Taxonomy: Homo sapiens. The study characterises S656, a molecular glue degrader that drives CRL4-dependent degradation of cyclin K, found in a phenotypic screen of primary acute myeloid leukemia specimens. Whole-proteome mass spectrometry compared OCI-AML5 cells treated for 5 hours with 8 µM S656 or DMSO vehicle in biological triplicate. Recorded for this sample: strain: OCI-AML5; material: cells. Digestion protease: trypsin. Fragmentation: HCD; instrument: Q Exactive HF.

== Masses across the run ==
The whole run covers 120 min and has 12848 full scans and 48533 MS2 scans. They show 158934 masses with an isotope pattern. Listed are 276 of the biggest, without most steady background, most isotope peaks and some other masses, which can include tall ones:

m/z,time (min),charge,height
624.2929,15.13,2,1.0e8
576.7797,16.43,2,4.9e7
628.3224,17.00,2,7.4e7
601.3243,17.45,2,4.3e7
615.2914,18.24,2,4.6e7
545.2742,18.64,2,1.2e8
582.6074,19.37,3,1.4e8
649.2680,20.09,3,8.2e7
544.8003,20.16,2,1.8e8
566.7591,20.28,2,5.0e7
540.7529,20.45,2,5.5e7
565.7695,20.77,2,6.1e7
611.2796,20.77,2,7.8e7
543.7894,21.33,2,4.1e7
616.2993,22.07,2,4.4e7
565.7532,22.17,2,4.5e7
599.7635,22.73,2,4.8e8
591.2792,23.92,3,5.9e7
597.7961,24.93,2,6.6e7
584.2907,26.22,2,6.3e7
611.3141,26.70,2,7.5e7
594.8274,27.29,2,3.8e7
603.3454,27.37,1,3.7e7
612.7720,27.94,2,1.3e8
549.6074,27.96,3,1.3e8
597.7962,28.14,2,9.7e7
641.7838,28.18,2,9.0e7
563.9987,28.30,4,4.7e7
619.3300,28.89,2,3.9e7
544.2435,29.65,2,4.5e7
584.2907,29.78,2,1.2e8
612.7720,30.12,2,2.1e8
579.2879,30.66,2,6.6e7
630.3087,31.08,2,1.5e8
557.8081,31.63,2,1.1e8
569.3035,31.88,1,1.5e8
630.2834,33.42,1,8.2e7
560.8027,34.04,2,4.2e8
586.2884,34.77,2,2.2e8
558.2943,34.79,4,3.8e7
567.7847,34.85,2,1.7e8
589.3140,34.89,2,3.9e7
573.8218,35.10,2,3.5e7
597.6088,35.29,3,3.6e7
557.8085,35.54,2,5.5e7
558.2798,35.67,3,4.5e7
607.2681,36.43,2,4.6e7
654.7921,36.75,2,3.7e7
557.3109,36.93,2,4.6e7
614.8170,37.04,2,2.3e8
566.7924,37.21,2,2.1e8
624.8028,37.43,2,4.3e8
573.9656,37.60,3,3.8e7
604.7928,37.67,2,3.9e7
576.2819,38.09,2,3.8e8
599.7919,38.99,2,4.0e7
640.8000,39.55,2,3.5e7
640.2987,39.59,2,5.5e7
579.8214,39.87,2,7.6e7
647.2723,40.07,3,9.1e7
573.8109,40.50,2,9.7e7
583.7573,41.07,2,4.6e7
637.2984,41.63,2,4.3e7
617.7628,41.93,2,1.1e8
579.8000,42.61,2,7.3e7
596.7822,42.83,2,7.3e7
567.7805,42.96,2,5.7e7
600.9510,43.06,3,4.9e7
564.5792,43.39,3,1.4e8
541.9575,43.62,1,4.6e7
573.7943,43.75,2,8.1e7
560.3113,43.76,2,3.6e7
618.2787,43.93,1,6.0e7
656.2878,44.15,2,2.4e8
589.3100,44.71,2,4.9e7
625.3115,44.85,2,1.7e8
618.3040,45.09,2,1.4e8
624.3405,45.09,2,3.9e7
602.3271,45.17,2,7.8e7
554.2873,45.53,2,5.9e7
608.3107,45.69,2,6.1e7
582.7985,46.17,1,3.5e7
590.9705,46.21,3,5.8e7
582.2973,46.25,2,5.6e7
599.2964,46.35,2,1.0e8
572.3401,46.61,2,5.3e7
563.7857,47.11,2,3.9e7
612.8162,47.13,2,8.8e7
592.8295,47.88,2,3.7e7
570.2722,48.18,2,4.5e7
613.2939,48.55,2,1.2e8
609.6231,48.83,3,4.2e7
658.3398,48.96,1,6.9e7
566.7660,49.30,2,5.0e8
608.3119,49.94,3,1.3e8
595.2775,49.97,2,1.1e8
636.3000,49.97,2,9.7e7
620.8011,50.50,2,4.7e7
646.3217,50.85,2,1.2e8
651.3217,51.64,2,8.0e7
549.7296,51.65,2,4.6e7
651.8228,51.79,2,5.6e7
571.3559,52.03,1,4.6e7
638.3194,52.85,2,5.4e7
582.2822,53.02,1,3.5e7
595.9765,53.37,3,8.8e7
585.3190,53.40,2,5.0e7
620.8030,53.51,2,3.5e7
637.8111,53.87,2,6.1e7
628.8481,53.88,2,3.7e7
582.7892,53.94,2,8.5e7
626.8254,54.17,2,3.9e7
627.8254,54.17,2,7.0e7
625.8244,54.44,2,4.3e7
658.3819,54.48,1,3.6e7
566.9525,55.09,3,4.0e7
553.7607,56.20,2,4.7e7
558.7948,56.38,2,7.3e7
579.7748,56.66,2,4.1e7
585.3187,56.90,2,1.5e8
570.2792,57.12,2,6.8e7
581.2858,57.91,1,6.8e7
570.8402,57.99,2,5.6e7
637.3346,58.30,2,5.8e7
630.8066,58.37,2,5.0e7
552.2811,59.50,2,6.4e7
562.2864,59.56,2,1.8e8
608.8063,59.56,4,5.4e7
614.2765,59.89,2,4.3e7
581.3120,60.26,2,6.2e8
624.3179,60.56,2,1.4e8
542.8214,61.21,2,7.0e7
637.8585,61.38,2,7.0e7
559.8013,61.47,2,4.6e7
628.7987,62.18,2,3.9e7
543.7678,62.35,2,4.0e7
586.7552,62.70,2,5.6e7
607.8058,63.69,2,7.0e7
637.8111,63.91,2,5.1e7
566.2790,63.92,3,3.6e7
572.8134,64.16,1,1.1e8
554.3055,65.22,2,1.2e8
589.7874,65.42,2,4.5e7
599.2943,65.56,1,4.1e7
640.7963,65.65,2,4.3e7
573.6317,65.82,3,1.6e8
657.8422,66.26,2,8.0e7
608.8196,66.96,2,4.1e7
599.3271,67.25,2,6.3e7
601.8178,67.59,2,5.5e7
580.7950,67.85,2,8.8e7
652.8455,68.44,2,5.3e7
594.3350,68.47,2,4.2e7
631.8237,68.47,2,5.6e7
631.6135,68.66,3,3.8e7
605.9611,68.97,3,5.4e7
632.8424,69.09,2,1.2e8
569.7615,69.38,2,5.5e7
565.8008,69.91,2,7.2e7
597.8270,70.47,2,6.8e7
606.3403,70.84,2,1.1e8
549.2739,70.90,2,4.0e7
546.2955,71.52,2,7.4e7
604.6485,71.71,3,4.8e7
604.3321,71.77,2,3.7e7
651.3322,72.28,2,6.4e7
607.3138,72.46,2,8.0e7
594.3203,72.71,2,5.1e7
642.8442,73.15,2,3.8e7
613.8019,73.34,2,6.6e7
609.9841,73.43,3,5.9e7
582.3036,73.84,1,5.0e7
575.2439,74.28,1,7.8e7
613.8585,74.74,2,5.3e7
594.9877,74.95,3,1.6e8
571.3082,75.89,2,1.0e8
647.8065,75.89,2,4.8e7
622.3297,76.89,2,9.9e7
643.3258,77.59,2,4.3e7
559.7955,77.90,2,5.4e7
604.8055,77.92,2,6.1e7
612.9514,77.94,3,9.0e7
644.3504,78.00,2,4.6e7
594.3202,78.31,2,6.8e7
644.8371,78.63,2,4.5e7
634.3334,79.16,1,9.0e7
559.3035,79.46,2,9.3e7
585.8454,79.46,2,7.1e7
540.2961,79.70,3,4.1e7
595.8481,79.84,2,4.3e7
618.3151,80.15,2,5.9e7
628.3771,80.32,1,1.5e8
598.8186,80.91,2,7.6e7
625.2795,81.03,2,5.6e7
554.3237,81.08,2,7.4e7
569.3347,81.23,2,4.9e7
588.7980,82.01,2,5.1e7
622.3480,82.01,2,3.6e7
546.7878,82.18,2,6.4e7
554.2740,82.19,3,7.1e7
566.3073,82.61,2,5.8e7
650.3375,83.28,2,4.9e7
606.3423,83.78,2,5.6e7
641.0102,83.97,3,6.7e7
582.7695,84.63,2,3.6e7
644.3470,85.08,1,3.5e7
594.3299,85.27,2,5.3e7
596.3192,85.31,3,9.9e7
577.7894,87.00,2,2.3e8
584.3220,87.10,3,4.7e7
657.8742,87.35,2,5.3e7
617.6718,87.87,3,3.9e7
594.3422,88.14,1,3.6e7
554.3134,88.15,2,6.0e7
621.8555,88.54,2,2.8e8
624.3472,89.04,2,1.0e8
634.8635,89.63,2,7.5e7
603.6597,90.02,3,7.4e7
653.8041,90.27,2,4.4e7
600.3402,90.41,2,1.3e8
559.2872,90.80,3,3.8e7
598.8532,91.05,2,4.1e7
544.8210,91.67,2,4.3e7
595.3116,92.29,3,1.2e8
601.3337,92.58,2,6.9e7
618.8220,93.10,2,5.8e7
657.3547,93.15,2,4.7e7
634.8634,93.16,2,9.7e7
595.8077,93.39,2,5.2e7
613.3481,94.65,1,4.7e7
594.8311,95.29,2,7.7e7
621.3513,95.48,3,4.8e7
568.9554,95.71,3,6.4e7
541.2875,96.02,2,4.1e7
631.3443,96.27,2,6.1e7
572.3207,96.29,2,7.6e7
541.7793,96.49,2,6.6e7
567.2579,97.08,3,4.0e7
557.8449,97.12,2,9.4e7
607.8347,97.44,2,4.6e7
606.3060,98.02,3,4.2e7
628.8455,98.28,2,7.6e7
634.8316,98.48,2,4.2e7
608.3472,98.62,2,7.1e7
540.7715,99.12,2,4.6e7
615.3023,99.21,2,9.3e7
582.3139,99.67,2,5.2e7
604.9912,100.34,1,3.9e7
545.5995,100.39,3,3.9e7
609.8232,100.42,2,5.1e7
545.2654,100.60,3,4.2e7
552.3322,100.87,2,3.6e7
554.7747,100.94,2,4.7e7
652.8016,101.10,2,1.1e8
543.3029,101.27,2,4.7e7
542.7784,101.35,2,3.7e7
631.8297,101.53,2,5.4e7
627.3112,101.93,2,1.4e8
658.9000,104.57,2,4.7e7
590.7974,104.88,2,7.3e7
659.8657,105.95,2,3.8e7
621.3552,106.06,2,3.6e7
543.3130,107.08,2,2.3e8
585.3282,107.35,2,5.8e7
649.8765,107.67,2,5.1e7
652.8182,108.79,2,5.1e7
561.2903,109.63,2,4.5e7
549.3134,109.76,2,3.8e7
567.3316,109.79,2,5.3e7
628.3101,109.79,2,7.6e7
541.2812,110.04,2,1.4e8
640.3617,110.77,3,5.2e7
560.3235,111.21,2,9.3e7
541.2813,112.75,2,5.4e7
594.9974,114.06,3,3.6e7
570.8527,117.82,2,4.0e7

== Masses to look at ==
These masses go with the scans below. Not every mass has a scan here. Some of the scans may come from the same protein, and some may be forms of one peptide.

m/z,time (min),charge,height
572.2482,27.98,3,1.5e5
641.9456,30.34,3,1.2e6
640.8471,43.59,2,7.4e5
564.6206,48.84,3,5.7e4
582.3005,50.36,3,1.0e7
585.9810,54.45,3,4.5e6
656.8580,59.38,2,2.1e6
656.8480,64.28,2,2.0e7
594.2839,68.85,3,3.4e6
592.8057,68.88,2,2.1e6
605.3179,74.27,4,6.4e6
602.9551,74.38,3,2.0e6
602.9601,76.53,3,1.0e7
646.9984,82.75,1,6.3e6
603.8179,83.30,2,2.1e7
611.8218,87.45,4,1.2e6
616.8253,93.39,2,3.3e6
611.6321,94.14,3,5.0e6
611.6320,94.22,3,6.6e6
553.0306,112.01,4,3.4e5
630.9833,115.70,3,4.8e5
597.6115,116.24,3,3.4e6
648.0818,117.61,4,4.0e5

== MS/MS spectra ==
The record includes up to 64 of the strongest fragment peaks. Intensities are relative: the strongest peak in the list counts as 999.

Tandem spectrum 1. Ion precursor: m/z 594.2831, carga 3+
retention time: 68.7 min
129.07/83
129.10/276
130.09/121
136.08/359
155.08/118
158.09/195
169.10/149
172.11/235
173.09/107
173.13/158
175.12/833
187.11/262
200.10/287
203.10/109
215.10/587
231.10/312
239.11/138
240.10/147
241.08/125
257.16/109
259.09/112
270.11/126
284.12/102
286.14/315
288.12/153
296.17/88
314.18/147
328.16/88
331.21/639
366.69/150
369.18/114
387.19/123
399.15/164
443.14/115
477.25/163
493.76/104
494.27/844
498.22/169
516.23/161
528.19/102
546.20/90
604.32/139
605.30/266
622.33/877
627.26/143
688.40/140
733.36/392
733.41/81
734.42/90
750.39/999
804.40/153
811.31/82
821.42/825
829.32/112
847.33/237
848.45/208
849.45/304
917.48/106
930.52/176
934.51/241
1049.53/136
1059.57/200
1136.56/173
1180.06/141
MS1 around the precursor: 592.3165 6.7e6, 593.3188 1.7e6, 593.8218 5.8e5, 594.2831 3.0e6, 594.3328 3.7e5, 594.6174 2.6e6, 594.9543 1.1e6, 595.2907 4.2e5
Fragment ions: imm Y at 136.08 | int. AT-18 at 155.08 | y1-17 at 158.09 | int. AQ-28 at 172.11 | int. AT at 173.09 | y1 at 175.12 | a2 at 187.11 | int. AQ at 200.10 | int. TE-28 at 203.10 | b2 at 215.10 | int. TE at 231.10 | int. EE-18 at 241.08 | y2-17 at 257.16 | int. EE at 259.09 | int. DAT-18 at 270.11 | b3 at 286.14 | int. DAT at 288.12 | y3-17 at 314.18 | int. AQQ at 328.16 | y3 at 331.21 | b4-18 at 369.18 | b4 at 387.19 | y4-17 at 477.25 | y4 at 494.27 | b5-18 at 498.22 | b5 at 516.23 | y5-17 at 605.30 | y5 at 622.33 | b6-18 at 627.26 | y6-17 at 733.36 | y6 at 750.39 | y7-17 at 804.40 | y7 at 821.42 | b8-18 at 829.32 | b8 at 847.33 | y8-17 at 917.48 | y8 at 934.51 | y9 at 1049.53 | y10 at 1136.56
Match: VDATEESDLAQQYGVR
How sure: 0.99
Protein: Protein disulfide-isomerase (P4HB, P07237)

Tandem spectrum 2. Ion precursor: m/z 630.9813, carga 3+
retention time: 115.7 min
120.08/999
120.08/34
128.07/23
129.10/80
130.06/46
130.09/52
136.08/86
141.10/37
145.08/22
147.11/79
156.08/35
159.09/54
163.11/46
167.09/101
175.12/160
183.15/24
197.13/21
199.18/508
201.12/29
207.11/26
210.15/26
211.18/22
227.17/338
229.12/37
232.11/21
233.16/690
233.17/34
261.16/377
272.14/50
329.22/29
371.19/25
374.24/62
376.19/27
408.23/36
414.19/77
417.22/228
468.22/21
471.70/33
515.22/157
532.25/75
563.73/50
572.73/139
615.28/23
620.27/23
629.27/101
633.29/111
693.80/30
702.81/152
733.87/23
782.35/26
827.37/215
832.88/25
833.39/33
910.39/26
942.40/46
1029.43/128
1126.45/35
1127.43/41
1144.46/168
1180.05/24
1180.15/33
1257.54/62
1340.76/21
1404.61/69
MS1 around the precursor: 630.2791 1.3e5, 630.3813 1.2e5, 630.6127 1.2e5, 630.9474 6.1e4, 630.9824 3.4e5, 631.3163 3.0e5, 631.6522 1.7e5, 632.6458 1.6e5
Fragment ions: imm F at 120.08 | y1 at 175.12 | a2 at 199.18 | int. ID-28 at 201.12 | b2 at 227.17 | int. ID at 229.12 | int. LF-28 at 233.16 | int. LF at 261.16 | b3 at 374.24 | int. FID at 376.19 | int. FIF at 408.23 | y6^2+ at 414.19 | y3 at 417.22 | y7^2+ at 471.70 | y8^2+ at 515.22 | y4 at 532.25 | y9-18^2+ at 563.73 | y9^2+ at 572.73 | y5-18 at 615.28 | y10-18^2+ at 620.27 | y10^2+ at 629.27 | y5 at 633.29 | y11-18^2+ at 693.80 | y11^2+ at 702.81 | y6 at 827.37 | y13^2+ at 832.88 | y13^2+ iso1 at 833.39 | y7 at 942.40 | y8 at 1029.43 | y9-18 at 1126.45 | y9-17 at 1127.43 | y9 at 1144.46 | y10 at 1257.54 | y11 at 1404.61
Match: ILFIFIDSDH(+57.02)TDNQR
How sure: 0.90
Protein: Protein disulfide-isomerase (P4HB, P07237)

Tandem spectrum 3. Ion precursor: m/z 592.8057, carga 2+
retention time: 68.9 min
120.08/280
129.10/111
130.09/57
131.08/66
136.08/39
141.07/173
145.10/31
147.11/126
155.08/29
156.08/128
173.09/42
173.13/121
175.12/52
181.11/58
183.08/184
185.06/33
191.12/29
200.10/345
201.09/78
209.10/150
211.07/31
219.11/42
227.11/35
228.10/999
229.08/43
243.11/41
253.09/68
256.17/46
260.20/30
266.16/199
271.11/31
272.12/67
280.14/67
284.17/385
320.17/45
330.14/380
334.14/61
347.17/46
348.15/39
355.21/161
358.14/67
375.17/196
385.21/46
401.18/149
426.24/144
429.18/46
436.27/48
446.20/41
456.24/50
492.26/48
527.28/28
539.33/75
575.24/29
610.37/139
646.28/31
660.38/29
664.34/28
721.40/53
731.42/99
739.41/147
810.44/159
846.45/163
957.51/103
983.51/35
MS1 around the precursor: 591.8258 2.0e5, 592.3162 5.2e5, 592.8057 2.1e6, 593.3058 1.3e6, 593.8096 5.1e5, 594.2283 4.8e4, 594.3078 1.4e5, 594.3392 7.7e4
Fragment ions: imm F at 120.08 | y1-18 at 129.10 | y1-17 at 130.09 | y1 at 147.11 | int. AE-28 at 173.09 | int. AH-28 at 181.11 | int. AE-18 at 183.08 | int. FA-28 at 191.12 | a2 at 200.10 | int. AE at 201.09 | int. AH at 209.10 | b2-17 at 211.07 | int. FA at 219.11 | b2 at 228.10 | int. ALA at 256.17 | y2-18 at 266.16 | int. AEA at 272.12 | int. AAH at 280.14 | y2 at 284.17 | int. FAE-18 at 330.14 | a3 at 347.17 | int. FAE at 348.15 | y3 at 355.21 | b3-17 at 358.14 | b3 at 375.17 | int. AEAL at 385.21 | y4 at 426.24 | b4-17 at 429.18 | b4 at 446.20 | y10-18^2+ at 527.28 | y5 at 539.33 | b5 at 575.24 | y6 at 610.37 | b6 at 646.28 | y7-18 at 721.40 | y7 at 739.41 | y8 at 810.44 | y9 at 957.51
Match: (+26.02)-SNFAEALAAHK
How sure: 0.85
Protein: Protein disulfide-isomerase (P4HB, P07237)

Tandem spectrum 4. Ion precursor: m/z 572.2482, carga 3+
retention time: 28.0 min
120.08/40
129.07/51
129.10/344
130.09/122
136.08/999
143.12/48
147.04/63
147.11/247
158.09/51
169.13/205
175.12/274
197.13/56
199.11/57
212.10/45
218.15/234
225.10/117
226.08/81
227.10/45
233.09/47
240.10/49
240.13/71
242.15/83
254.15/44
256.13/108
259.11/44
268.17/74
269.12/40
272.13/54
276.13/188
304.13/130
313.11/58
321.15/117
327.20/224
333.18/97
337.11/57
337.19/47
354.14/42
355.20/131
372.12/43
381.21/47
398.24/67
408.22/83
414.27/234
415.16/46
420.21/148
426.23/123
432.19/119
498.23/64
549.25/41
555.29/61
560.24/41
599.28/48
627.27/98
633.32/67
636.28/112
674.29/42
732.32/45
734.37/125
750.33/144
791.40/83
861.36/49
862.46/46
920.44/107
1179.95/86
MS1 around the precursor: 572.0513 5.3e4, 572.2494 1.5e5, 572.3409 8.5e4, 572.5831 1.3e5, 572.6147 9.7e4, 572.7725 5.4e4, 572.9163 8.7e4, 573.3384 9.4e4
Fragment ions: y1-18 at 129.10 | y1-17 at 130.09 | imm Y at 136.08 | y1 at 147.11 | a2 at 276.13 | b2 at 304.13 | y3 at 333.18 | b3-17 at 415.16 | y4 at 420.21 | b3 at 432.19 | y5 at 549.25 | b4 at 560.24 | y6 at 636.28 | b5 at 674.29 | y7-18 at 732.32 | y7 at 750.33 | y8-17 at 861.36
Match: (+26.02)-NYQQNYQNSESGEK
How sure: 0.85
Protein: Y-box-binding protein 1 (YBX1, P67809)

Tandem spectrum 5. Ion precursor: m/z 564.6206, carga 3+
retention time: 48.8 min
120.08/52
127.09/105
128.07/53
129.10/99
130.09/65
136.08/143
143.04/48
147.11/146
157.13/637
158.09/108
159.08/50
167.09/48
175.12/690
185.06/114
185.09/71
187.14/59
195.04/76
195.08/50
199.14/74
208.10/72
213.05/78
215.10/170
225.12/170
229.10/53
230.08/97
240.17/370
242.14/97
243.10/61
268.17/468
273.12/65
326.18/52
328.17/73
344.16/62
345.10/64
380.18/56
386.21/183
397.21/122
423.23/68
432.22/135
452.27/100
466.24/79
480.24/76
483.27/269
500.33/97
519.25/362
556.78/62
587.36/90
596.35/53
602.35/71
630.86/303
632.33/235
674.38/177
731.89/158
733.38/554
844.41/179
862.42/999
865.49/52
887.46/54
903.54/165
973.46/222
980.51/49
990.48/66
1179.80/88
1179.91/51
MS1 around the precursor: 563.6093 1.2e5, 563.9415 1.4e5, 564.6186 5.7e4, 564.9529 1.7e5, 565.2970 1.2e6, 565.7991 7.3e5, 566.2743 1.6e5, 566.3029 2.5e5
Fragment ions: y1-17 at 158.09 | y1 at 175.12 | b2-17 at 213.05 | b2 at 230.08 | y5^2+ at 242.14 | b3 at 345.10 | y4 at 386.21 | y9^2+ at 452.27 | y5-17 at 466.24 | y5 at 483.27 | y6 at 596.35 | y12^2+ at 602.35 | y13^2+ at 630.86 | y14^2+ at 674.38 | y15^2+ at 731.89 | y9 at 903.54
Match: DNDSGGSRPPLLPPGGR
How sure: 0.99
Protein: WAS/WASL-interacting protein family member 1 (WIPF1, O43516)

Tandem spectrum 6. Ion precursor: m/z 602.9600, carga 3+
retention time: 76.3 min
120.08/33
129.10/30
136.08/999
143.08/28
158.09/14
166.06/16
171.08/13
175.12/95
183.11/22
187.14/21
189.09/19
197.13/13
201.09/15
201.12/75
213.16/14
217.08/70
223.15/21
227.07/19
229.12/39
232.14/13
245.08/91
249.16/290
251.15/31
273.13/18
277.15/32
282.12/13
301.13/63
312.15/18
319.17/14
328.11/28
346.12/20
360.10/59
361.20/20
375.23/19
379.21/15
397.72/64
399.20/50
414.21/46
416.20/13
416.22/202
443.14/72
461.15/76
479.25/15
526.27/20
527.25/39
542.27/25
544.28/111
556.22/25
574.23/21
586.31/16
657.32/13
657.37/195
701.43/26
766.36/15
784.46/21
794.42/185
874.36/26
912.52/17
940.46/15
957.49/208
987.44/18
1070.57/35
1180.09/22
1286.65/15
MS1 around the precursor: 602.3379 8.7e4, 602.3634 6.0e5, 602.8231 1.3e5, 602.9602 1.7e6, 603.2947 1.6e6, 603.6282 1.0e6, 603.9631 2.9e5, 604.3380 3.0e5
Fragment ions: imm Y at 136.08 | y1-17 at 158.09 | y1 at 175.12 | int. DT-28 at 189.09 | int. LD-28 at 201.12 | int. DT at 217.08 | int. HL-28 at 223.15 | int. DE-18 at 227.07 | int. LD at 229.12 | y2 at 232.14 | int. DE at 245.08 | a2 at 249.16 | int. HL at 251.15 | int. YH-28 at 273.13 | b2 at 277.15 | int. YH at 301.13 | y3 at 319.17 | int. EDT-18 at 328.11 | int. EDT at 346.12 | int. DED at 360.10 | int. HLQ at 379.21 | y7^2+ at 397.72 | y4-17 at 399.20 | int. IYH at 414.21 | y4 at 416.22 | int. DEDT at 461.15 | y8^2+ at 479.25 | y5-18 at 526.27 | y5-17 at 527.25 | int. YHLQ at 542.27 | y5 at 544.28 | y10^2+ at 586.31 | y6 at 657.37 | y7 at 794.42 | y8-17 at 940.46 | y8 at 957.49 | y9 at 1070.57 | y11 at 1286.65
Match: YLDEDTIYHLQPSGR
How sure: 0.99
Protein: S-adenosylmethionine synthase isoform type-2 (MAT2A, P31153)

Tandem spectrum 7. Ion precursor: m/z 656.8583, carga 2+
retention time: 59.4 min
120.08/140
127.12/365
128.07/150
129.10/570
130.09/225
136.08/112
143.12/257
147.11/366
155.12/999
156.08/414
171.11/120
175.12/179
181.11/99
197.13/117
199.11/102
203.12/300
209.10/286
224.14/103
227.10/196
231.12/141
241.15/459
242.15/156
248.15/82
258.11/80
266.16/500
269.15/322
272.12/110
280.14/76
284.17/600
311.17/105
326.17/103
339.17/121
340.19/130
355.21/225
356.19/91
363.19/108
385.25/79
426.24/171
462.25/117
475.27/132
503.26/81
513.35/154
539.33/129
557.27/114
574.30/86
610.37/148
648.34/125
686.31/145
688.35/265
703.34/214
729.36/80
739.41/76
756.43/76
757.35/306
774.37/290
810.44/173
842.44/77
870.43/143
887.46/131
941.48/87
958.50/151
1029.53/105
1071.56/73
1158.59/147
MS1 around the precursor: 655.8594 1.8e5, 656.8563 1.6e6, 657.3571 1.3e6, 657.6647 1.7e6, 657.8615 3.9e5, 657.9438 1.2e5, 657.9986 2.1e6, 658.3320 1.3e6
Against scan 3, this peptide measures about 128.11 Da heavier. Recurring here: scan 3's y1, y2, y3, y4, y5, y6, y7 and y8. Shifted by that mass: that scan's b3 to 503.26 (b4 here), b4 to 574.30 (b5 here), b5 to 703.34 (b6 here), b6 to 774.37 (b7 here).
Fragment ions: imm F at 120.08 | a1 at 127.12 | y1-18 at 129.10 | y1-17 at 130.09 | y1 at 147.11 | b1 at 155.12 | int. AH-28 at 181.11 | int. AH at 209.10 | b2-18 at 224.14 | b2 at 242.15 | y2-18 at 266.16 | int. AEA at 272.12 | int. AAH at 280.14 | y2 at 284.17 | b3-17 at 339.17 | y3 at 355.21 | b3 at 356.19 | y4 at 426.24 | a4 at 475.27 | b4 at 503.26 | y5 at 539.33 | b5-17 at 557.27 | b5 at 574.30 | y6 at 610.37 | precursor-17^2+ at 648.34 | b6-17 at 686.31 | b6 at 703.34 | y7 at 739.41 | b7-17 at 757.35 | b7 at 774.37 | y8 at 810.44 | b8-17 at 870.43 | b8 at 887.46 | b9-17 at 941.48 | b9 at 958.50 | b10 at 1029.53 | y10 at 1071.56 | y11 at 1158.59
Match: (+26.02)-KSNFAEALAAHK
How sure: 0.90
Protein: Protein disulfide-isomerase (P4HB, P07237)

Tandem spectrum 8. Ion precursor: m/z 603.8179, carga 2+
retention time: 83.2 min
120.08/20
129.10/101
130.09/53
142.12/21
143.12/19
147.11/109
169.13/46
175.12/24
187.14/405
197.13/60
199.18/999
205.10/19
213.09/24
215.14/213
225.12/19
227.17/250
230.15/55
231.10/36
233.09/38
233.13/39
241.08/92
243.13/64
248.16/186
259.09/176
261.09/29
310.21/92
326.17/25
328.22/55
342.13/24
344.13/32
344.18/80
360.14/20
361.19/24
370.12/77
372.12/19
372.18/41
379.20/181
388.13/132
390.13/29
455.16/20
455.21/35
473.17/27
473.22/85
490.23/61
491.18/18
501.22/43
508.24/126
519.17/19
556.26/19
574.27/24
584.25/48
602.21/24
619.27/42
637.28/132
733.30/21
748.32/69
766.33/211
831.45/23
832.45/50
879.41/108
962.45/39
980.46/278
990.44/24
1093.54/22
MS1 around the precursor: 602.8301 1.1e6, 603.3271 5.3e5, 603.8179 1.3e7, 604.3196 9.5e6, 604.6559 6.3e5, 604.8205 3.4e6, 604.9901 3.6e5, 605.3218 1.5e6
Fragment ions: y1-18 at 129.10 | y1-17 at 130.09 | y1 at 147.11 | int. IT-28 at 187.14 | int. IT-18 at 197.13 | a2 at 199.18 | int. MT-28 at 205.10 | int. IT at 215.14 | int. LE-18 at 225.12 | b2 at 227.17 | y2-18 at 230.15 | int. EE-28 at 231.10 | int. MT at 233.09 | int. EE-18 at 241.08 | int. LE at 243.13 | y2 at 248.16 | int. EE at 259.09 | int. EM at 261.09 | b3-18 at 310.21 | int. TLE-18 at 326.17 | b3 at 328.22 | int. TLE at 344.18 | y3-18 at 361.19 | int. EEE-18 at 370.12 | int. EEM-18 at 372.12 | int. LEE at 372.18 | y3 at 379.20 | int. EEE at 388.13 | int. EEM at 390.13 | int. TLEE at 473.22 | y4-18 at 490.23 | int. EEMT at 491.18 | int. LEEE at 501.22 | y4 at 508.24 | int. EEEM at 519.17 | y5-18 at 619.27 | y5 at 637.28 | y6-18 at 748.32 | y6 at 766.33 | y7 at 879.41 | y8-18 at 962.45 | y8 at 980.46 | y9 at 1093.54
Match: LITLEEEMTK
How sure: 0.99
Protein: Protein disulfide-isomerase (P4HB, P07237)

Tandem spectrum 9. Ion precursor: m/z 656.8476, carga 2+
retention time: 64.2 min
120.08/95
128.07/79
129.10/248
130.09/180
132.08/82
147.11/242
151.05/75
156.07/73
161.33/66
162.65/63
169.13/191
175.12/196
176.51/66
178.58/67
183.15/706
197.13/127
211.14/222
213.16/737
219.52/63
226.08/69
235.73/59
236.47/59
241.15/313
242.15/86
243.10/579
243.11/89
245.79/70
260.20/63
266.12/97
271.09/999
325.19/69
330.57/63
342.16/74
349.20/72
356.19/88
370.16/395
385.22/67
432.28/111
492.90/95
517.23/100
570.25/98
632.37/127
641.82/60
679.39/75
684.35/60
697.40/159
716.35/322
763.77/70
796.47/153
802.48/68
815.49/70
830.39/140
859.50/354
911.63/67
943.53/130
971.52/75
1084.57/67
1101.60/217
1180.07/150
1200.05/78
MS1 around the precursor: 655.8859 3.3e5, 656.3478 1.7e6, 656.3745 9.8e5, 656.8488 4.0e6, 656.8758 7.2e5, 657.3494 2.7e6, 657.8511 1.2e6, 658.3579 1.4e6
Fragment ions: imm F at 120.08 | a1 at 128.07 | y1-18 at 129.10 | y1-17 at 130.09 | y1 at 147.11 | b1 at 156.07 | a2 at 243.10 | y2 at 260.20 | b2 at 271.09 | a3 at 342.16 | y6^2+ at 349.20 | b3 at 370.16 | y4 at 432.28 | b4 at 517.23 | y6-18 at 679.39 | y6 at 697.40 | y7 at 796.47 | y8 at 943.53
Match: (+26.02)-EDVFVHQTAIK
How sure: 0.90
Protein: Y-box-binding protein 1 (YBX1, P67809) (or a close relative)

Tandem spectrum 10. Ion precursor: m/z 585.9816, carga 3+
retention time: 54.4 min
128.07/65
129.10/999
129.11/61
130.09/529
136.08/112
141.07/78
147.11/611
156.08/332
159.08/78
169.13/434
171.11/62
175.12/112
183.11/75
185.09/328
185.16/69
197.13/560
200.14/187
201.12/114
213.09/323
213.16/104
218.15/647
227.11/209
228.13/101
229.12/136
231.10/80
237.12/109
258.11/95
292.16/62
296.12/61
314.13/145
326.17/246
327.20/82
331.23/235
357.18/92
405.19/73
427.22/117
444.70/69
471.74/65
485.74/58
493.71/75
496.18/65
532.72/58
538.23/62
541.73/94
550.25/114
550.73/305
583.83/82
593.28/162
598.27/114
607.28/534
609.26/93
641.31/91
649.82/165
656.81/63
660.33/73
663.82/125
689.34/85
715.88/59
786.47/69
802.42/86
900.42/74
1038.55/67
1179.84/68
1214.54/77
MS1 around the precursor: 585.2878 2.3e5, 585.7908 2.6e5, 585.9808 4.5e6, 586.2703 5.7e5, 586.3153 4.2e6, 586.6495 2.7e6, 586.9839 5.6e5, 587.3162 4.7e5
Fragment ions: y1-18 at 129.10 | y1-17 at 130.09 | imm Y at 136.08 | y1 at 147.11 | a2 at 169.13 | int. IV-28 at 185.16 | b2 at 197.13 | y2-18 at 200.14 | y2-17 at 201.12 | int. ET-18 at 213.09 | int. IV at 213.16 | y2 at 218.15 | int. NI at 228.13 | int. ET at 231.10 | int. YK at 292.16 | b3 at 326.17 | int. NIV at 327.20 | y3 at 331.23 | int. ENI at 357.18 | b4 at 427.22 | b8^2+ at 485.74 | int. DHEN at 496.18 | b9^2+ at 550.25 | y10^2+ at 583.83 | b10-18^2+ at 598.27 | b10^2+ at 607.28 | b11^2+ at 663.82 | y12^2+ at 715.88 | y7 at 786.47 | y9 at 1038.55
Match: (+26.02)-LGETYKDHENIVIAK
How sure: 0.85
Protein: Protein disulfide-isomerase (P4HB, P07237)

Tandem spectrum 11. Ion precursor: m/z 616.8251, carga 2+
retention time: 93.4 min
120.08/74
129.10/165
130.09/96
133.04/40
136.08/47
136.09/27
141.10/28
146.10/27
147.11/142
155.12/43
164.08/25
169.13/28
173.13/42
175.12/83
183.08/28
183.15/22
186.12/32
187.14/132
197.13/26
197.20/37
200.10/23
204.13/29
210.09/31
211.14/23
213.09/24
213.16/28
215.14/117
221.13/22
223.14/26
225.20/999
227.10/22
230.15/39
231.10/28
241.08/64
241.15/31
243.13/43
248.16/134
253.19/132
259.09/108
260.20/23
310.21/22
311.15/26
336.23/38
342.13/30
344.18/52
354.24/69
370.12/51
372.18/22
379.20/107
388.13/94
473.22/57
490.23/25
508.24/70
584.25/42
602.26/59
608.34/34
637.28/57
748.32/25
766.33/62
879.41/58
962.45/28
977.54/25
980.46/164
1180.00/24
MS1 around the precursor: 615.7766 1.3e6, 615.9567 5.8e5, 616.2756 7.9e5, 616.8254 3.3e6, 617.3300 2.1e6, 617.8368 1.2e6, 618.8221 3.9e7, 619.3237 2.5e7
Compared with scan 8, this peptide measures about 26.01 Da heavier. The peaks in common include scan 8's y1, y2, y3, y4, y5, y6, y7 and y8. Moved by the same mass: that scan's b2 to 253.19, b3 to 354.24.
Fragment ions: y1-18 at 129.10 | y1-17 at 130.09 | y1 at 147.11 | int. IT-28 at 187.14 | int. IT-18 at 197.13 | int. IT at 215.14 | a2 at 225.20 | y2-18 at 230.15 | int. EE-28 at 231.10 | int. EE-18 at 241.08 | int. LE at 243.13 | y2 at 248.16 | b2 at 253.19 | int. EE at 259.09 | b3-18 at 336.23 | int. TLE at 344.18 | b3 at 354.24 | int. EEE-18 at 370.12 | int. LEE at 372.18 | y3 at 379.20 | int. EEE at 388.13 | int. TLEE at 473.22 | y4-18 at 490.23 | y4 at 508.24 | y5 at 637.28 | y6-18 at 748.32 | y6 at 766.33 | y7 at 879.41 | y8-18 at 962.45 | y8 at 980.46
Match: (+26.02)-LITLEEEMTK
How sure: 0.80
Protein: Protein disulfide-isomerase (P4HB, P07237), if the peptide is right

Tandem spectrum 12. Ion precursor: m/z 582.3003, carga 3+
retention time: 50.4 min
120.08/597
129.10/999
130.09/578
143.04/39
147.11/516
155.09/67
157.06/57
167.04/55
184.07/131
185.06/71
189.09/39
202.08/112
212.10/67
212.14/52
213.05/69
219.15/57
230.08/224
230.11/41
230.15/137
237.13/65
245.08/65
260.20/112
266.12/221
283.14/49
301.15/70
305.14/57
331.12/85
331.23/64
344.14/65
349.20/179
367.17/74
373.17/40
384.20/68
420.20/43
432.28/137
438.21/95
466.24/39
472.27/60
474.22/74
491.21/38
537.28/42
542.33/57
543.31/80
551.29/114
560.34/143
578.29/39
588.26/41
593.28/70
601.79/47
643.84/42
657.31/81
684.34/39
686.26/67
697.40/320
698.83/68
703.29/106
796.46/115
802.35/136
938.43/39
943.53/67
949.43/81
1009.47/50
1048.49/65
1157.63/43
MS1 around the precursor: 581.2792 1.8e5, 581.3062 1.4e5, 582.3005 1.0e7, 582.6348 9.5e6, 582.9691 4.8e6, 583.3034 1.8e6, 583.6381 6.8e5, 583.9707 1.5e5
Against scan 9, the neutral mass is about 432.20 Da heavier. Shared peaks include that scan's y1, y2, y4, y6, y6^2+, y7 and y8. Moved by the same mass: scan 9's b1 to 588.26 (b5 here), b2 to 703.29 (b6 here), b3 to 802.35 (b7 here), b4 to 949.43 (b8 here).
Fragment ions: imm F at 120.08 | y1-18 at 129.10 | y1-17 at 130.09 | y1 at 147.11 | a2 at 202.08 | int. TK-18 at 212.14 | b2-17 at 213.05 | b2 at 230.08 | b4^2+ at 230.11 | int. TK at 230.15 | int. VH at 237.13 | int. ED at 245.08 | y2 at 260.20 | int. HQ at 266.12 | int. QTA-18 at 283.14 | int. QTA at 301.15 | b3 at 331.12 | y3 at 331.23 | int. EDV at 344.14 | y6^2+ at 349.20 | int. HQT at 367.17 | int. KED at 373.17 | int. FVH at 384.20 | y4 at 432.28 | int. HQTA at 438.21 | int. VHQT at 466.24 | y8^2+ at 472.27 | int. DTKE at 474.22 | int. EDVF at 491.21 | y5-18 at 542.33 | y5-17 at 543.31 | y5 at 560.34 | b5 at 588.26 | b10^2+ at 593.28 | y11^2+ at 643.84 | b11^2+ at 657.31 | b6-17 at 686.26 | y6 at 697.40 | b12-18^2+ at 698.83 | b6 at 703.29 | y7 at 796.46 | b7 at 802.35 | y8 at 943.53 | b8 at 949.43 | b9 at 1048.49 | y10 at 1157.63
Match: NDTKEDVFVHQTAIK
How sure: 0.99
Protein: Y-box-binding protein 1 (YBX1, P67809) (or a close relative)

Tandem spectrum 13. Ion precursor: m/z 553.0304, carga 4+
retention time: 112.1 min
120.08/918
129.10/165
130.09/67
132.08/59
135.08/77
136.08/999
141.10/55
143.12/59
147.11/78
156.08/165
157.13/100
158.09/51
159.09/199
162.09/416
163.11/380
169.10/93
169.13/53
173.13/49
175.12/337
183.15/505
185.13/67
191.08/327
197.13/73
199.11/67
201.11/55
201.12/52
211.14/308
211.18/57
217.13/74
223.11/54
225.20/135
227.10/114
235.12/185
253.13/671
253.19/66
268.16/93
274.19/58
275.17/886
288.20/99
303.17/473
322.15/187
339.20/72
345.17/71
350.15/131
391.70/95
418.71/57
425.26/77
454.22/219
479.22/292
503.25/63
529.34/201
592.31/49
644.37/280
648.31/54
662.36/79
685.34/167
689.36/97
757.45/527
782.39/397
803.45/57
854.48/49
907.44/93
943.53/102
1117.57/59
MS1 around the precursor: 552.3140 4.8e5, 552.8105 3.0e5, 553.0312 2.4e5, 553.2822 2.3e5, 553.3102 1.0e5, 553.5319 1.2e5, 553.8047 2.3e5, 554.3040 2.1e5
Fragment ions: nothing assigned
Match: unknown

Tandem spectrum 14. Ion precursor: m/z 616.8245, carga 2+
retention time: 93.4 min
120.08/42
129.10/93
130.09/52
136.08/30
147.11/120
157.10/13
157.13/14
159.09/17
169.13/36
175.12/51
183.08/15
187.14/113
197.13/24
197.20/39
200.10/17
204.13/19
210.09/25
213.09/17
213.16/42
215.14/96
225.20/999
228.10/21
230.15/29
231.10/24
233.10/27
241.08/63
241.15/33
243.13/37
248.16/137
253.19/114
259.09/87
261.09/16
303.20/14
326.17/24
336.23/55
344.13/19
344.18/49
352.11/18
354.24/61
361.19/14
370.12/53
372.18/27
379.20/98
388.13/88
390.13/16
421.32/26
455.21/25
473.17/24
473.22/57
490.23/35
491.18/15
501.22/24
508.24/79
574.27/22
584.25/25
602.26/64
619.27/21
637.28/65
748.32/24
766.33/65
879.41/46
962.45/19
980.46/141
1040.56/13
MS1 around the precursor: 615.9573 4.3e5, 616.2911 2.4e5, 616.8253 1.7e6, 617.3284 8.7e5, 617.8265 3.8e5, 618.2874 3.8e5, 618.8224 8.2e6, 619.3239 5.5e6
Relative to scan 8, the neutral mass is about 26.01 Da heavier. Recurring here: scan 8's y1, y2, y3, y4, y5, y6, y7 and y8. Moved by the same mass: scan 8's b2 to 253.19, b3 to 354.24.
Fragment ions: y1-18 at 129.10 | y1-17 at 130.09 | y1 at 147.11 | int. IT-28 at 187.14 | int. IT-18 at 197.13 | int. IT at 215.14 | a2 at 225.20 | y2-18 at 230.15 | int. EE-28 at 231.10 | int. MT at 233.10 | int. EE-18 at 241.08 | int. LE at 243.13 | y2 at 248.16 | b2 at 253.19 | int. EE at 259.09 | int. EM at 261.09 | int. TLE-18 at 326.17 | b3-18 at 336.23 | int. TLE at 344.18 | b3 at 354.24 | y3-18 at 361.19 | int. EEE-18 at 370.12 | int. LEE at 372.18 | y3 at 379.20 | int. EEE at 388.13 | int. EEM at 390.13 | int. TLEE at 473.22 | y4-18 at 490.23 | int. EEMT at 491.18 | int. LEEE at 501.22 | y4 at 508.24 | y5-18 at 619.27 | y5 at 637.28 | y6-18 at 748.32 | y6 at 766.33 | y7 at 879.41 | y8-18 at 962.45 | y8 at 980.46
Match: (+26.02)-LITLEEEMTK
How sure: 0.85
Protein: Protein disulfide-isomerase (P4HB, P07237)

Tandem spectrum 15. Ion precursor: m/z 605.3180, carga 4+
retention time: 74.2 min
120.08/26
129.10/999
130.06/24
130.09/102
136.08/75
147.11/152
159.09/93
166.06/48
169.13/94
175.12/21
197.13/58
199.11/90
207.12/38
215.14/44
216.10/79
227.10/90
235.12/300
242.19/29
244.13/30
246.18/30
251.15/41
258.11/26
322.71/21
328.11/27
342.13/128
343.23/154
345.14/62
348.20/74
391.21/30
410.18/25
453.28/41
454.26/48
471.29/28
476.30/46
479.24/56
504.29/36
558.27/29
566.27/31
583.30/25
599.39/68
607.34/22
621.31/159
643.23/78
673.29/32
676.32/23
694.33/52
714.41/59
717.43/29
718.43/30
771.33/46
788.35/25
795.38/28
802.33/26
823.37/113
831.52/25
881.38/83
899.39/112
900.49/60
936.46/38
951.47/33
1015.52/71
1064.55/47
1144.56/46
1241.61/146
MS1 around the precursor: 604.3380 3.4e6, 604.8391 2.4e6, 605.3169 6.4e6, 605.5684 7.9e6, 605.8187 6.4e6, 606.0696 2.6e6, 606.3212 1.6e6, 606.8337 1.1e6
Fragment ions: y1-18 at 129.10 | y1-17 at 130.09 | y1 at 147.11 | imm W at 159.09 | b2 at 242.19 | y2 at 246.18 | int. PED at 342.13 | y3 at 343.23 | int. SQE at 345.14 | int. PHL at 348.20 | y4-18 at 453.28 | y4-17 at 454.26 | y4 at 471.29 | b4 at 476.30 | int. PHLM at 479.24 | int. WDKQ at 558.27 | int. PHLMS at 566.27 | y5 at 599.39 | y10^2+ at 621.31 | int. PEDWD at 643.23 | int. PHLMSQ at 694.33 | y6 at 714.41 | int. PEDWDK at 771.33 | y7 at 900.49 | y8 at 1015.52 | b9 at 1064.55 | y9 at 1144.56 | y10 at 1241.61
Match: IKPHLMSQELPEDWDKQPVK
How sure: 0.99
Protein: Protein disulfide-isomerase (P4HB, P07237)

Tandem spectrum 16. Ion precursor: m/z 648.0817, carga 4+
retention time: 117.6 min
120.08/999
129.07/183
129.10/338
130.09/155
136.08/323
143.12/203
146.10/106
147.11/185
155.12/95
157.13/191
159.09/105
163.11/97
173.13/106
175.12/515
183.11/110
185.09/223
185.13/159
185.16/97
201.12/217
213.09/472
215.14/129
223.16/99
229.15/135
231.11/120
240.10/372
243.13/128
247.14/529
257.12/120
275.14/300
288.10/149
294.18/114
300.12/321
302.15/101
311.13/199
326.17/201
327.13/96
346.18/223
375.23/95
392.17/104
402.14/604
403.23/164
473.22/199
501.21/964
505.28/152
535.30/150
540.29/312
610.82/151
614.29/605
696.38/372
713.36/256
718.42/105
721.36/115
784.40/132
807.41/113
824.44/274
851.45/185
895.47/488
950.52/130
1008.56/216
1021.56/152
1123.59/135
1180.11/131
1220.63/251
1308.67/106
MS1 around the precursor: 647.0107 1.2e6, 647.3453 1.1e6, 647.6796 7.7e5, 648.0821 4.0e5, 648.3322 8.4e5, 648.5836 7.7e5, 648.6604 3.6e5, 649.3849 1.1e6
Fragment ions: y1 at 175.12 | int. AQG at 257.12 | b2 at 288.10 | int. SPD at 300.12 | int. PDI at 326.17 | b3 at 402.14 | y3 at 403.23 | a4 at 473.22 | b4 at 501.21 | y4 at 540.29 | y11^2+ at 610.82 | b5 at 614.29 | y6 at 696.38 | b6 at 713.36 | b7 at 784.40 | y7-17 at 807.41 | y7 at 824.44 | y8 at 895.47 | y9 at 1008.56 | y10 at 1123.59 | y11 at 1220.63
Match: (+26.02)-TC(+57.02)NVLVALEQQSPDIAQGVHLDR
How sure: 0.90
Protein: S-adenosylmethionine synthase isoform type-2 (MAT2A, P31153)

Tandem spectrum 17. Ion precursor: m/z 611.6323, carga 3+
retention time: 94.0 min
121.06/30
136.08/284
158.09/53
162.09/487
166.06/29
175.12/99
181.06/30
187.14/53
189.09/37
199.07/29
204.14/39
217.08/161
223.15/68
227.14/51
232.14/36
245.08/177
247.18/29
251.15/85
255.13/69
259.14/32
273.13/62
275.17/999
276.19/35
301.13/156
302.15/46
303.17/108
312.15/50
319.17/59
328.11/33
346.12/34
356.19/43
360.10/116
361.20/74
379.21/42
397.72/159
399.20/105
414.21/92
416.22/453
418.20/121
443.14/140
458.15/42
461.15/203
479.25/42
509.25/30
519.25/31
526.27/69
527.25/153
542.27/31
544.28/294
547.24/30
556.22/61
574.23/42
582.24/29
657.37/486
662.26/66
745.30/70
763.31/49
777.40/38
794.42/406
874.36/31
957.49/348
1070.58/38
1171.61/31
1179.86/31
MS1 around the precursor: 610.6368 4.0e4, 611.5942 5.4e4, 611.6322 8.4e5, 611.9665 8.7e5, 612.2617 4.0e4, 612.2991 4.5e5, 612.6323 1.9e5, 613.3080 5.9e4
Relative to scan 6, this peptide measures about 26.02 Da heavier. Shared peaks include that scan's y4, y5, y6, y7, y7^2+, y8, y8^2+ and y9. Shifted by that mass: that scan's b2 to 303.17.
Fragment ions: imm Y at 136.08 | y1-17 at 158.09 | a1 at 162.09 | y1 at 175.12 | int. DT-28 at 189.09 | int. DT-18 at 199.07 | int. DT at 217.08 | int. HL-28 at 223.15 | y2 at 232.14 | int. DE at 245.08 | int. HL at 251.15 | int. YH-28 at 273.13 | a2 at 275.17 | int. YH at 301.13 | y3-17 at 302.15 | b2 at 303.17 | y3 at 319.17 | int. EDT-18 at 328.11 | int. EDT at 346.12 | int. DED at 360.10 | int. HLQ at 379.21 | y7^2+ at 397.72 | y4-17 at 399.20 | int. IYH at 414.21 | y4 at 416.22 | b3 at 418.20 | int. DEDT at 461.15 | y8^2+ at 479.25 | a4 at 519.25 | y5-18 at 526.27 | y5-17 at 527.25 | int. YHLQ at 542.27 | y5 at 544.28 | b4 at 547.24 | y6 at 657.37 | b5 at 662.26 | b6-18 at 745.30 | b6 at 763.31 | y7-17 at 777.40 | y7 at 794.42 | y8 at 957.49 | y9 at 1070.58 | y10 at 1171.61
Match: (+26.02)-YLDEDTIYHLQPSGR
How sure: 0.90
Protein: S-adenosylmethionine synthase isoform type-2 (MAT2A, P31153)

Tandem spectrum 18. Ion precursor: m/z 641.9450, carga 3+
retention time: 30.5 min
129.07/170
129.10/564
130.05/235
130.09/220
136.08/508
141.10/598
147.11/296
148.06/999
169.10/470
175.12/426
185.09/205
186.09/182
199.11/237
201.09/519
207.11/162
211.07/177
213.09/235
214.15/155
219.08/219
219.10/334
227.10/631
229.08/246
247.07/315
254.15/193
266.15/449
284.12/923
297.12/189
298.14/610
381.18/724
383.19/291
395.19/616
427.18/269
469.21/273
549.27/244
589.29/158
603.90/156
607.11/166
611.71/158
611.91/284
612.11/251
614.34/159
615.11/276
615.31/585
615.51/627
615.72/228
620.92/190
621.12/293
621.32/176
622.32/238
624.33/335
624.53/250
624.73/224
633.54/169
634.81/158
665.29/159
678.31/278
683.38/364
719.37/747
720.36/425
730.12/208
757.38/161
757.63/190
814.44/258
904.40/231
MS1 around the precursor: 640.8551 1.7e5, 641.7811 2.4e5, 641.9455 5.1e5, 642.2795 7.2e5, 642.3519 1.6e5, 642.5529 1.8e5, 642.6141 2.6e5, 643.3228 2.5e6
Fragment ions: y1-18 at 130.05 | a2 at 141.10 | y1 at 148.06 | b2 at 169.10 | int. GGA at 186.09 | y2-18 at 201.09 | y2 at 219.10 | int. PPA at 266.15 | b3 at 284.12 | int. PAE at 298.14 | b4 at 381.18 | int. PPAE at 395.19 | int. PEAE at 427.18 | b6 at 549.27 | b7 at 678.31
Match: (+26.02)-AADPPAENSSAPEAEQGGAE
How sure: 0.40
Protein: Y-box-binding protein 1 (YBX1, P67809), if the peptide is right

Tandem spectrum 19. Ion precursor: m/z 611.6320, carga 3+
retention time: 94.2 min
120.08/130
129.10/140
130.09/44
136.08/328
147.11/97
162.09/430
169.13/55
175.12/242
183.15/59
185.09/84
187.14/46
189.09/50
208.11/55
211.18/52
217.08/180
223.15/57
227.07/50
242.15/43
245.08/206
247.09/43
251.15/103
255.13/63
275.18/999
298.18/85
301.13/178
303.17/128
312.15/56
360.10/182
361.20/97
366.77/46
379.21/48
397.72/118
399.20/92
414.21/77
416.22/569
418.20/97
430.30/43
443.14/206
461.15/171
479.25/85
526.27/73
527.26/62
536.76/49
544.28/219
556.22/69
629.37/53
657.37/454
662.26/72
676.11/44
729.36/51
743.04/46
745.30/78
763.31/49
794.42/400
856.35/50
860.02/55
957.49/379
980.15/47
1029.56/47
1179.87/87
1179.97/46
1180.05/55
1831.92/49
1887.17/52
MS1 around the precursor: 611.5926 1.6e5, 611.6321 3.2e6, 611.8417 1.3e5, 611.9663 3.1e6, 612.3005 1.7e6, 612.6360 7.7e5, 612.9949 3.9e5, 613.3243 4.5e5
The same precursor as scan 17 and at about the same time. Shared peaks include scan 17's y1, y4, y5, y6, y7, y7^2+, y8 and y8^2+.
Fragment ions: imm Y at 136.08 | a1 at 162.09 | y1 at 175.12 | int. PS at 185.09 | int. DT-28 at 189.09 | int. DT at 217.08 | int. HL-28 at 223.15 | int. DE-18 at 227.07 | int. LQ at 242.15 | int. DE at 245.08 | int. HL at 251.15 | a2 at 275.18 | int. YH at 301.13 | b2 at 303.17 | int. DED at 360.10 | int. HLQ at 379.21 | y7^2+ at 397.72 | y4-17 at 399.20 | int. IYH at 414.21 | y4 at 416.22 | b3 at 418.20 | int. DEDT at 461.15 | y8^2+ at 479.25 | y5-18 at 526.27 | y5-17 at 527.26 | y5 at 544.28 | y6 at 657.37 | b5 at 662.26 | b6-18 at 745.30 | b6 at 763.31 | y7 at 794.42 | y8 at 957.49
Match: (+26.02)-YLDEDTIYHLQPSGR
How sure: 0.90
Protein: S-adenosylmethionine synthase isoform type-2 (MAT2A, P31153)

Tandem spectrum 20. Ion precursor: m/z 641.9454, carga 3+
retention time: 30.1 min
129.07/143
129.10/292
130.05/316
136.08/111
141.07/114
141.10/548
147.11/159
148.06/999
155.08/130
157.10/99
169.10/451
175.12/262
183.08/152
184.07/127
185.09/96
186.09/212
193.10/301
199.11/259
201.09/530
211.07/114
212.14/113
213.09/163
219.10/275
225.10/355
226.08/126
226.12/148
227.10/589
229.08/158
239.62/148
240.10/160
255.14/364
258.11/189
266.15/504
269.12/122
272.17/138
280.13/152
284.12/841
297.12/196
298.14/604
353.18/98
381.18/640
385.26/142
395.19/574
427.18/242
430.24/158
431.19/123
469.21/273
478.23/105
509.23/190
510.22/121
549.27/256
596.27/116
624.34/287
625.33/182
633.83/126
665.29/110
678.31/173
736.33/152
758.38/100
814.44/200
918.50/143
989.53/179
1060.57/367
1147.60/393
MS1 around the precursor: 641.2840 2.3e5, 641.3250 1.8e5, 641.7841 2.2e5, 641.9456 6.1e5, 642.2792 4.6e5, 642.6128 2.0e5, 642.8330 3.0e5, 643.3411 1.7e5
Fragment ions: y1-18 at 130.05 | a2 at 141.10 | y1 at 148.06 | b2 at 169.10 | int. GGA at 186.09 | y2-18 at 201.09 | y2 at 219.10 | y3-18 at 258.11 | int. PPA at 266.15 | int. PAE-18 at 280.13 | b3 at 284.12 | int. PAE at 298.14 | a4 at 353.18 | b4 at 381.18 | int. PPAE at 395.19 | int. PEAE at 427.18 | b5 at 478.23 | int. PPAEN at 509.23 | b6 at 549.27 | int. PPAENS at 596.27 | b7 at 678.31
Match: (+26.02)-AADPPAENSSAPEAEQGGAE
How sure: 0.40
Protein: Y-box-binding protein 1 (YBX1, P67809), if the peptide is right

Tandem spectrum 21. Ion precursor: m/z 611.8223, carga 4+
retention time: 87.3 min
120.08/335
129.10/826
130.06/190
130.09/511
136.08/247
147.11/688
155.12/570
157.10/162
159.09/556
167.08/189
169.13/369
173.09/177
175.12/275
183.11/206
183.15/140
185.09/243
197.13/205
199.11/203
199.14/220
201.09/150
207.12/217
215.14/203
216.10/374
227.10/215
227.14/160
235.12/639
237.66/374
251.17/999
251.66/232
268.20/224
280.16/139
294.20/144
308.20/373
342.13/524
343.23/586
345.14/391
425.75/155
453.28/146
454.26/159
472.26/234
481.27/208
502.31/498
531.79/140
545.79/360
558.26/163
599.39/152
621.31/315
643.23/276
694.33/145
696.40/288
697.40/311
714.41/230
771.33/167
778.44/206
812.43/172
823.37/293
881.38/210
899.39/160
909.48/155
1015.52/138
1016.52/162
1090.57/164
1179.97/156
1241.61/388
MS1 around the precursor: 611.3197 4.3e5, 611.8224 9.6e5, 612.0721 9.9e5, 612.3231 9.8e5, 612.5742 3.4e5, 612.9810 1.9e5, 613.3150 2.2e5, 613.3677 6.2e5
Compared with scan 15, the neutral mass is about 26.02 Da heavier. The peaks in common include scan 15's y1, y3, y5, y6, y8, y10 and y10^2+. Moved by the same mass: that scan's b2 to 268.20, b4 to 502.31, b9 to 1090.57.
Fragment ions: y1-18 at 129.10 | y1-17 at 130.09 | y1 at 147.11 | imm W at 159.09 | b2-17 at 251.17 | b4^2+ at 251.66 | b2 at 268.20 | b5^2+ at 308.20 | int. PED at 342.13 | y3 at 343.23 | int. SQE at 345.14 | y4-18 at 453.28 | y4-17 at 454.26 | b8-18^2+ at 472.26 | b8^2+ at 481.27 | b4 at 502.31 | b9^2+ at 545.79 | int. WDKQ at 558.26 | y5 at 599.39 | y10^2+ at 621.31 | int. PEDWD at 643.23 | int. PHLMSQ at 694.33 | y6-18 at 696.40 | y6 at 714.41 | int. PEDWDK at 771.33 | y8 at 1015.52 | y8 iso1 at 1016.52 | b9 at 1090.57 | y10 at 1241.61
Match: (+26.02)-IKPHLMSQELPEDWDKQPVK
How sure: 0.90
Protein: Protein disulfide-isomerase (P4HB, P07237)

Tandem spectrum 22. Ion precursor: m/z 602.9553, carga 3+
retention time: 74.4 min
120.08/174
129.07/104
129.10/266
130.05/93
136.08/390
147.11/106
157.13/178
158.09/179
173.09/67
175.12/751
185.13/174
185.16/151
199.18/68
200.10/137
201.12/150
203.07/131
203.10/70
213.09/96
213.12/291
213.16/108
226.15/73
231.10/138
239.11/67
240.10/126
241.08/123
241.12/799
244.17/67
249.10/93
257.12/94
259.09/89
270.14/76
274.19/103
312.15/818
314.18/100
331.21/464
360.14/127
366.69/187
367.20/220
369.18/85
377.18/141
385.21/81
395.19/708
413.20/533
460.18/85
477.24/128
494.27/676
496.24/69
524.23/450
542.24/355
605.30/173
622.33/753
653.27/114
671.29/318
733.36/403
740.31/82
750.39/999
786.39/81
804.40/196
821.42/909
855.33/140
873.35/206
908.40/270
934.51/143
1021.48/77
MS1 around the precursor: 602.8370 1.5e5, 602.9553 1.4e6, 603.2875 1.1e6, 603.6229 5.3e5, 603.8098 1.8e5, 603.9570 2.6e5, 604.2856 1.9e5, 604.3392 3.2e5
Relative to scan 1, the neutral mass is about 26.02 Da heavier. Shared peaks include scan 1's y1, y3, y4, y5, y6, y7 and y8. Shifted by that mass: that scan's b2 to 241.12, b3 to 312.15, b4 to 413.20, b5 to 542.24, b8 to 873.35.
Fragment ions: imm Y at 136.08 | int. LA-28 at 157.13 | y1-17 at 158.09 | int. AT at 173.09 | y1 at 175.12 | int. LA at 185.13 | int. AQ at 200.10 | int. SD at 203.07 | int. TE-28 at 203.10 | int. TE-18 at 213.09 | a2 at 213.12 | int. TE at 231.10 | int. EE-18 at 241.08 | b2 at 241.12 | int. QQ at 257.12 | int. EE at 259.09 | y2 at 274.19 | b3 at 312.15 | y3-17 at 314.18 | y3 at 331.21 | int. TEE at 360.14 | a4 at 385.21 | b4-18 at 395.19 | b4 at 413.20 | y4-17 at 477.24 | y4 at 494.27 | b5-18 at 524.23 | b5 at 542.24 | y5-17 at 605.30 | y5 at 622.33 | b6-18 at 653.27 | b6 at 671.29 | y6-17 at 733.36 | b7-18 at 740.31 | y6 at 750.39 | y7-17 at 804.40 | y7 at 821.42 | b8-18 at 855.33 | b8 at 873.35 | y8 at 934.51
Match: (+26.02)-VDATEESDLAQQYGVR
How sure: 0.90
Protein: Protein disulfide-isomerase (P4HB, P07237)

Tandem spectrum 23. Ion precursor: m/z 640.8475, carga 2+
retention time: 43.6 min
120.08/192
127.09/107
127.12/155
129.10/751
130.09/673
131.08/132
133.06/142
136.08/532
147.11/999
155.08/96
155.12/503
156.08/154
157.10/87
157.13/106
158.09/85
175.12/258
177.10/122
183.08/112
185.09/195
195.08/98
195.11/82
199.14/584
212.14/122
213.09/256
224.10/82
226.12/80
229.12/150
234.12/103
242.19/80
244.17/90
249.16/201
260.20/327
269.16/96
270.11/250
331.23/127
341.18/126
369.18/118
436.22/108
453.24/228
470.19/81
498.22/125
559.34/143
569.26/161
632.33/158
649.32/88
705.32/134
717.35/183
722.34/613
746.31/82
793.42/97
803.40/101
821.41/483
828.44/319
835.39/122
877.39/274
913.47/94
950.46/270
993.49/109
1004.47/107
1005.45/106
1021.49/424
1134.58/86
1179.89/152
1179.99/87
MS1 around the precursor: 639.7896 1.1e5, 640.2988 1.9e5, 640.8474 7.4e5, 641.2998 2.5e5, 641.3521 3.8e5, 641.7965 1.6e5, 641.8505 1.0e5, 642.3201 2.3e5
Fragment ions: int. GP-28 at 127.09 | a1 at 127.12 | y1-18 at 129.10 | y1-17 at 130.09 | y1 at 147.11 | int. GP at 155.08 | b1 at 155.12 | int. PS-28 at 157.10 | int. PS at 185.09 | b2-17 at 195.11 | b2 at 212.14 | int. VE at 229.12 | y2-18 at 242.19 | y2 at 260.20 | b3 at 269.16 | int. PGD at 270.11 | y3 at 331.23 | int. PGDV at 369.18 | b5-17 at 436.22 | b5 at 453.24 | int. PGDVE at 498.22 | y5 at 559.34 | int. PGDVEA at 569.26 | precursor-17^2+ at 632.33 | b8-17 at 705.32 | b8 at 722.34 | a9 at 793.42 | b9-18 at 803.40 | b9 at 821.41 | y8 at 828.44 | b10 at 950.46 | a11 at 993.49 | b11-17 at 1004.47 | b11 at 1021.49 | b12 at 1134.58
Match: (+26.02)-KGGPSPGDVEAIK
How sure: 0.75
Protein: U2 small nuclear ribonucleoprotein A' (SNRPA1, P09661), if the peptide is right

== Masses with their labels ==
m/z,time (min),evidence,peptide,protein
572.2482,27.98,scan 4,(+26.02)-NYQQNYQNSESGEK,YBX1
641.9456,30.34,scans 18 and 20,(+26.02)-AADPPAENSSAPEAEQGGAE (only a guess),"YBX1, if the peptide is right"
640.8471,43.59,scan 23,(+26.02)-KGGPSPGDVEAIK (uncertain),"SNRPA1, if the peptide is right"
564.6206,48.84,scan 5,DNDSGGSRPPLLPPGGR,WIPF1
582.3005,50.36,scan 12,NDTKEDVFVHQTAIK,YBX1 (or a close relative)
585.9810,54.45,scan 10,(+26.02)-LGETYKDHENIVIAK,P4HB
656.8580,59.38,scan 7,(+26.02)-KSNFAEALAAHK,P4HB
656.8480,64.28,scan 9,(+26.02)-EDVFVHQTAIK,YBX1 (or a close relative)
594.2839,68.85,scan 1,VDATEESDLAQQYGVR,P4HB
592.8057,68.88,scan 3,(+26.02)-SNFAEALAAHK,P4HB
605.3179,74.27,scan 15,IKPHLMSQELPEDWDKQPVK,P4HB
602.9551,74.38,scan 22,(+26.02)-VDATEESDLAQQYGVR,P4HB
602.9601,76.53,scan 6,YLDEDTIYHLQPSGR,MAT2A
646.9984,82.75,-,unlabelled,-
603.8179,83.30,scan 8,LITLEEEMTK,P4HB
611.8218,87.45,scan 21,(+26.02)-IKPHLMSQELPEDWDKQPVK,P4HB
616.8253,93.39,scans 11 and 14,(+26.02)-LITLEEEMTK,P4HB
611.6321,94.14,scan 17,(+26.02)-YLDEDTIYHLQPSGR,MAT2A
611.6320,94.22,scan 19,(+26.02)-YLDEDTIYHLQPSGR,MAT2A
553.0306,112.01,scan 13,unlabelled,-
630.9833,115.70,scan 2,ILFIFIDSDH(+57.02)TDNQR,P4HB
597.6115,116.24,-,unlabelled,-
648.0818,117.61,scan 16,(+26.02)-TC(+57.02)NVLVALEQQSPDIAQGVHLDR,MAT2A

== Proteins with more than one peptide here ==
- Scans 1, 2, 3, 7, 8, 10, 14, 15, 21 and 22: 7 peptides of Protein disulfide-isomerase (P4HB, P07237). These scans cover residues 31-42, 82-97, 286-300, 317-326, 351-370 and 410-424 of its 508 residues. Scan 11 may belong here too.
- Scans 4, 9 and 12: 3 peptides of Y-box-binding protein 1 (YBX1, P67809). These scans cover residues 78-92 and 157-170 of its 324 residues. 2 of the peptides could also come from a close relative. Scans 18 and 20 may belong here too.
- Scans 6, 16, 17 and 19: 2 peptides of S-adenosylmethionine synthase isoform type-2 (MAT2A, P31153). These scans cover residues 103-125 and 235-249 of its 395 residues.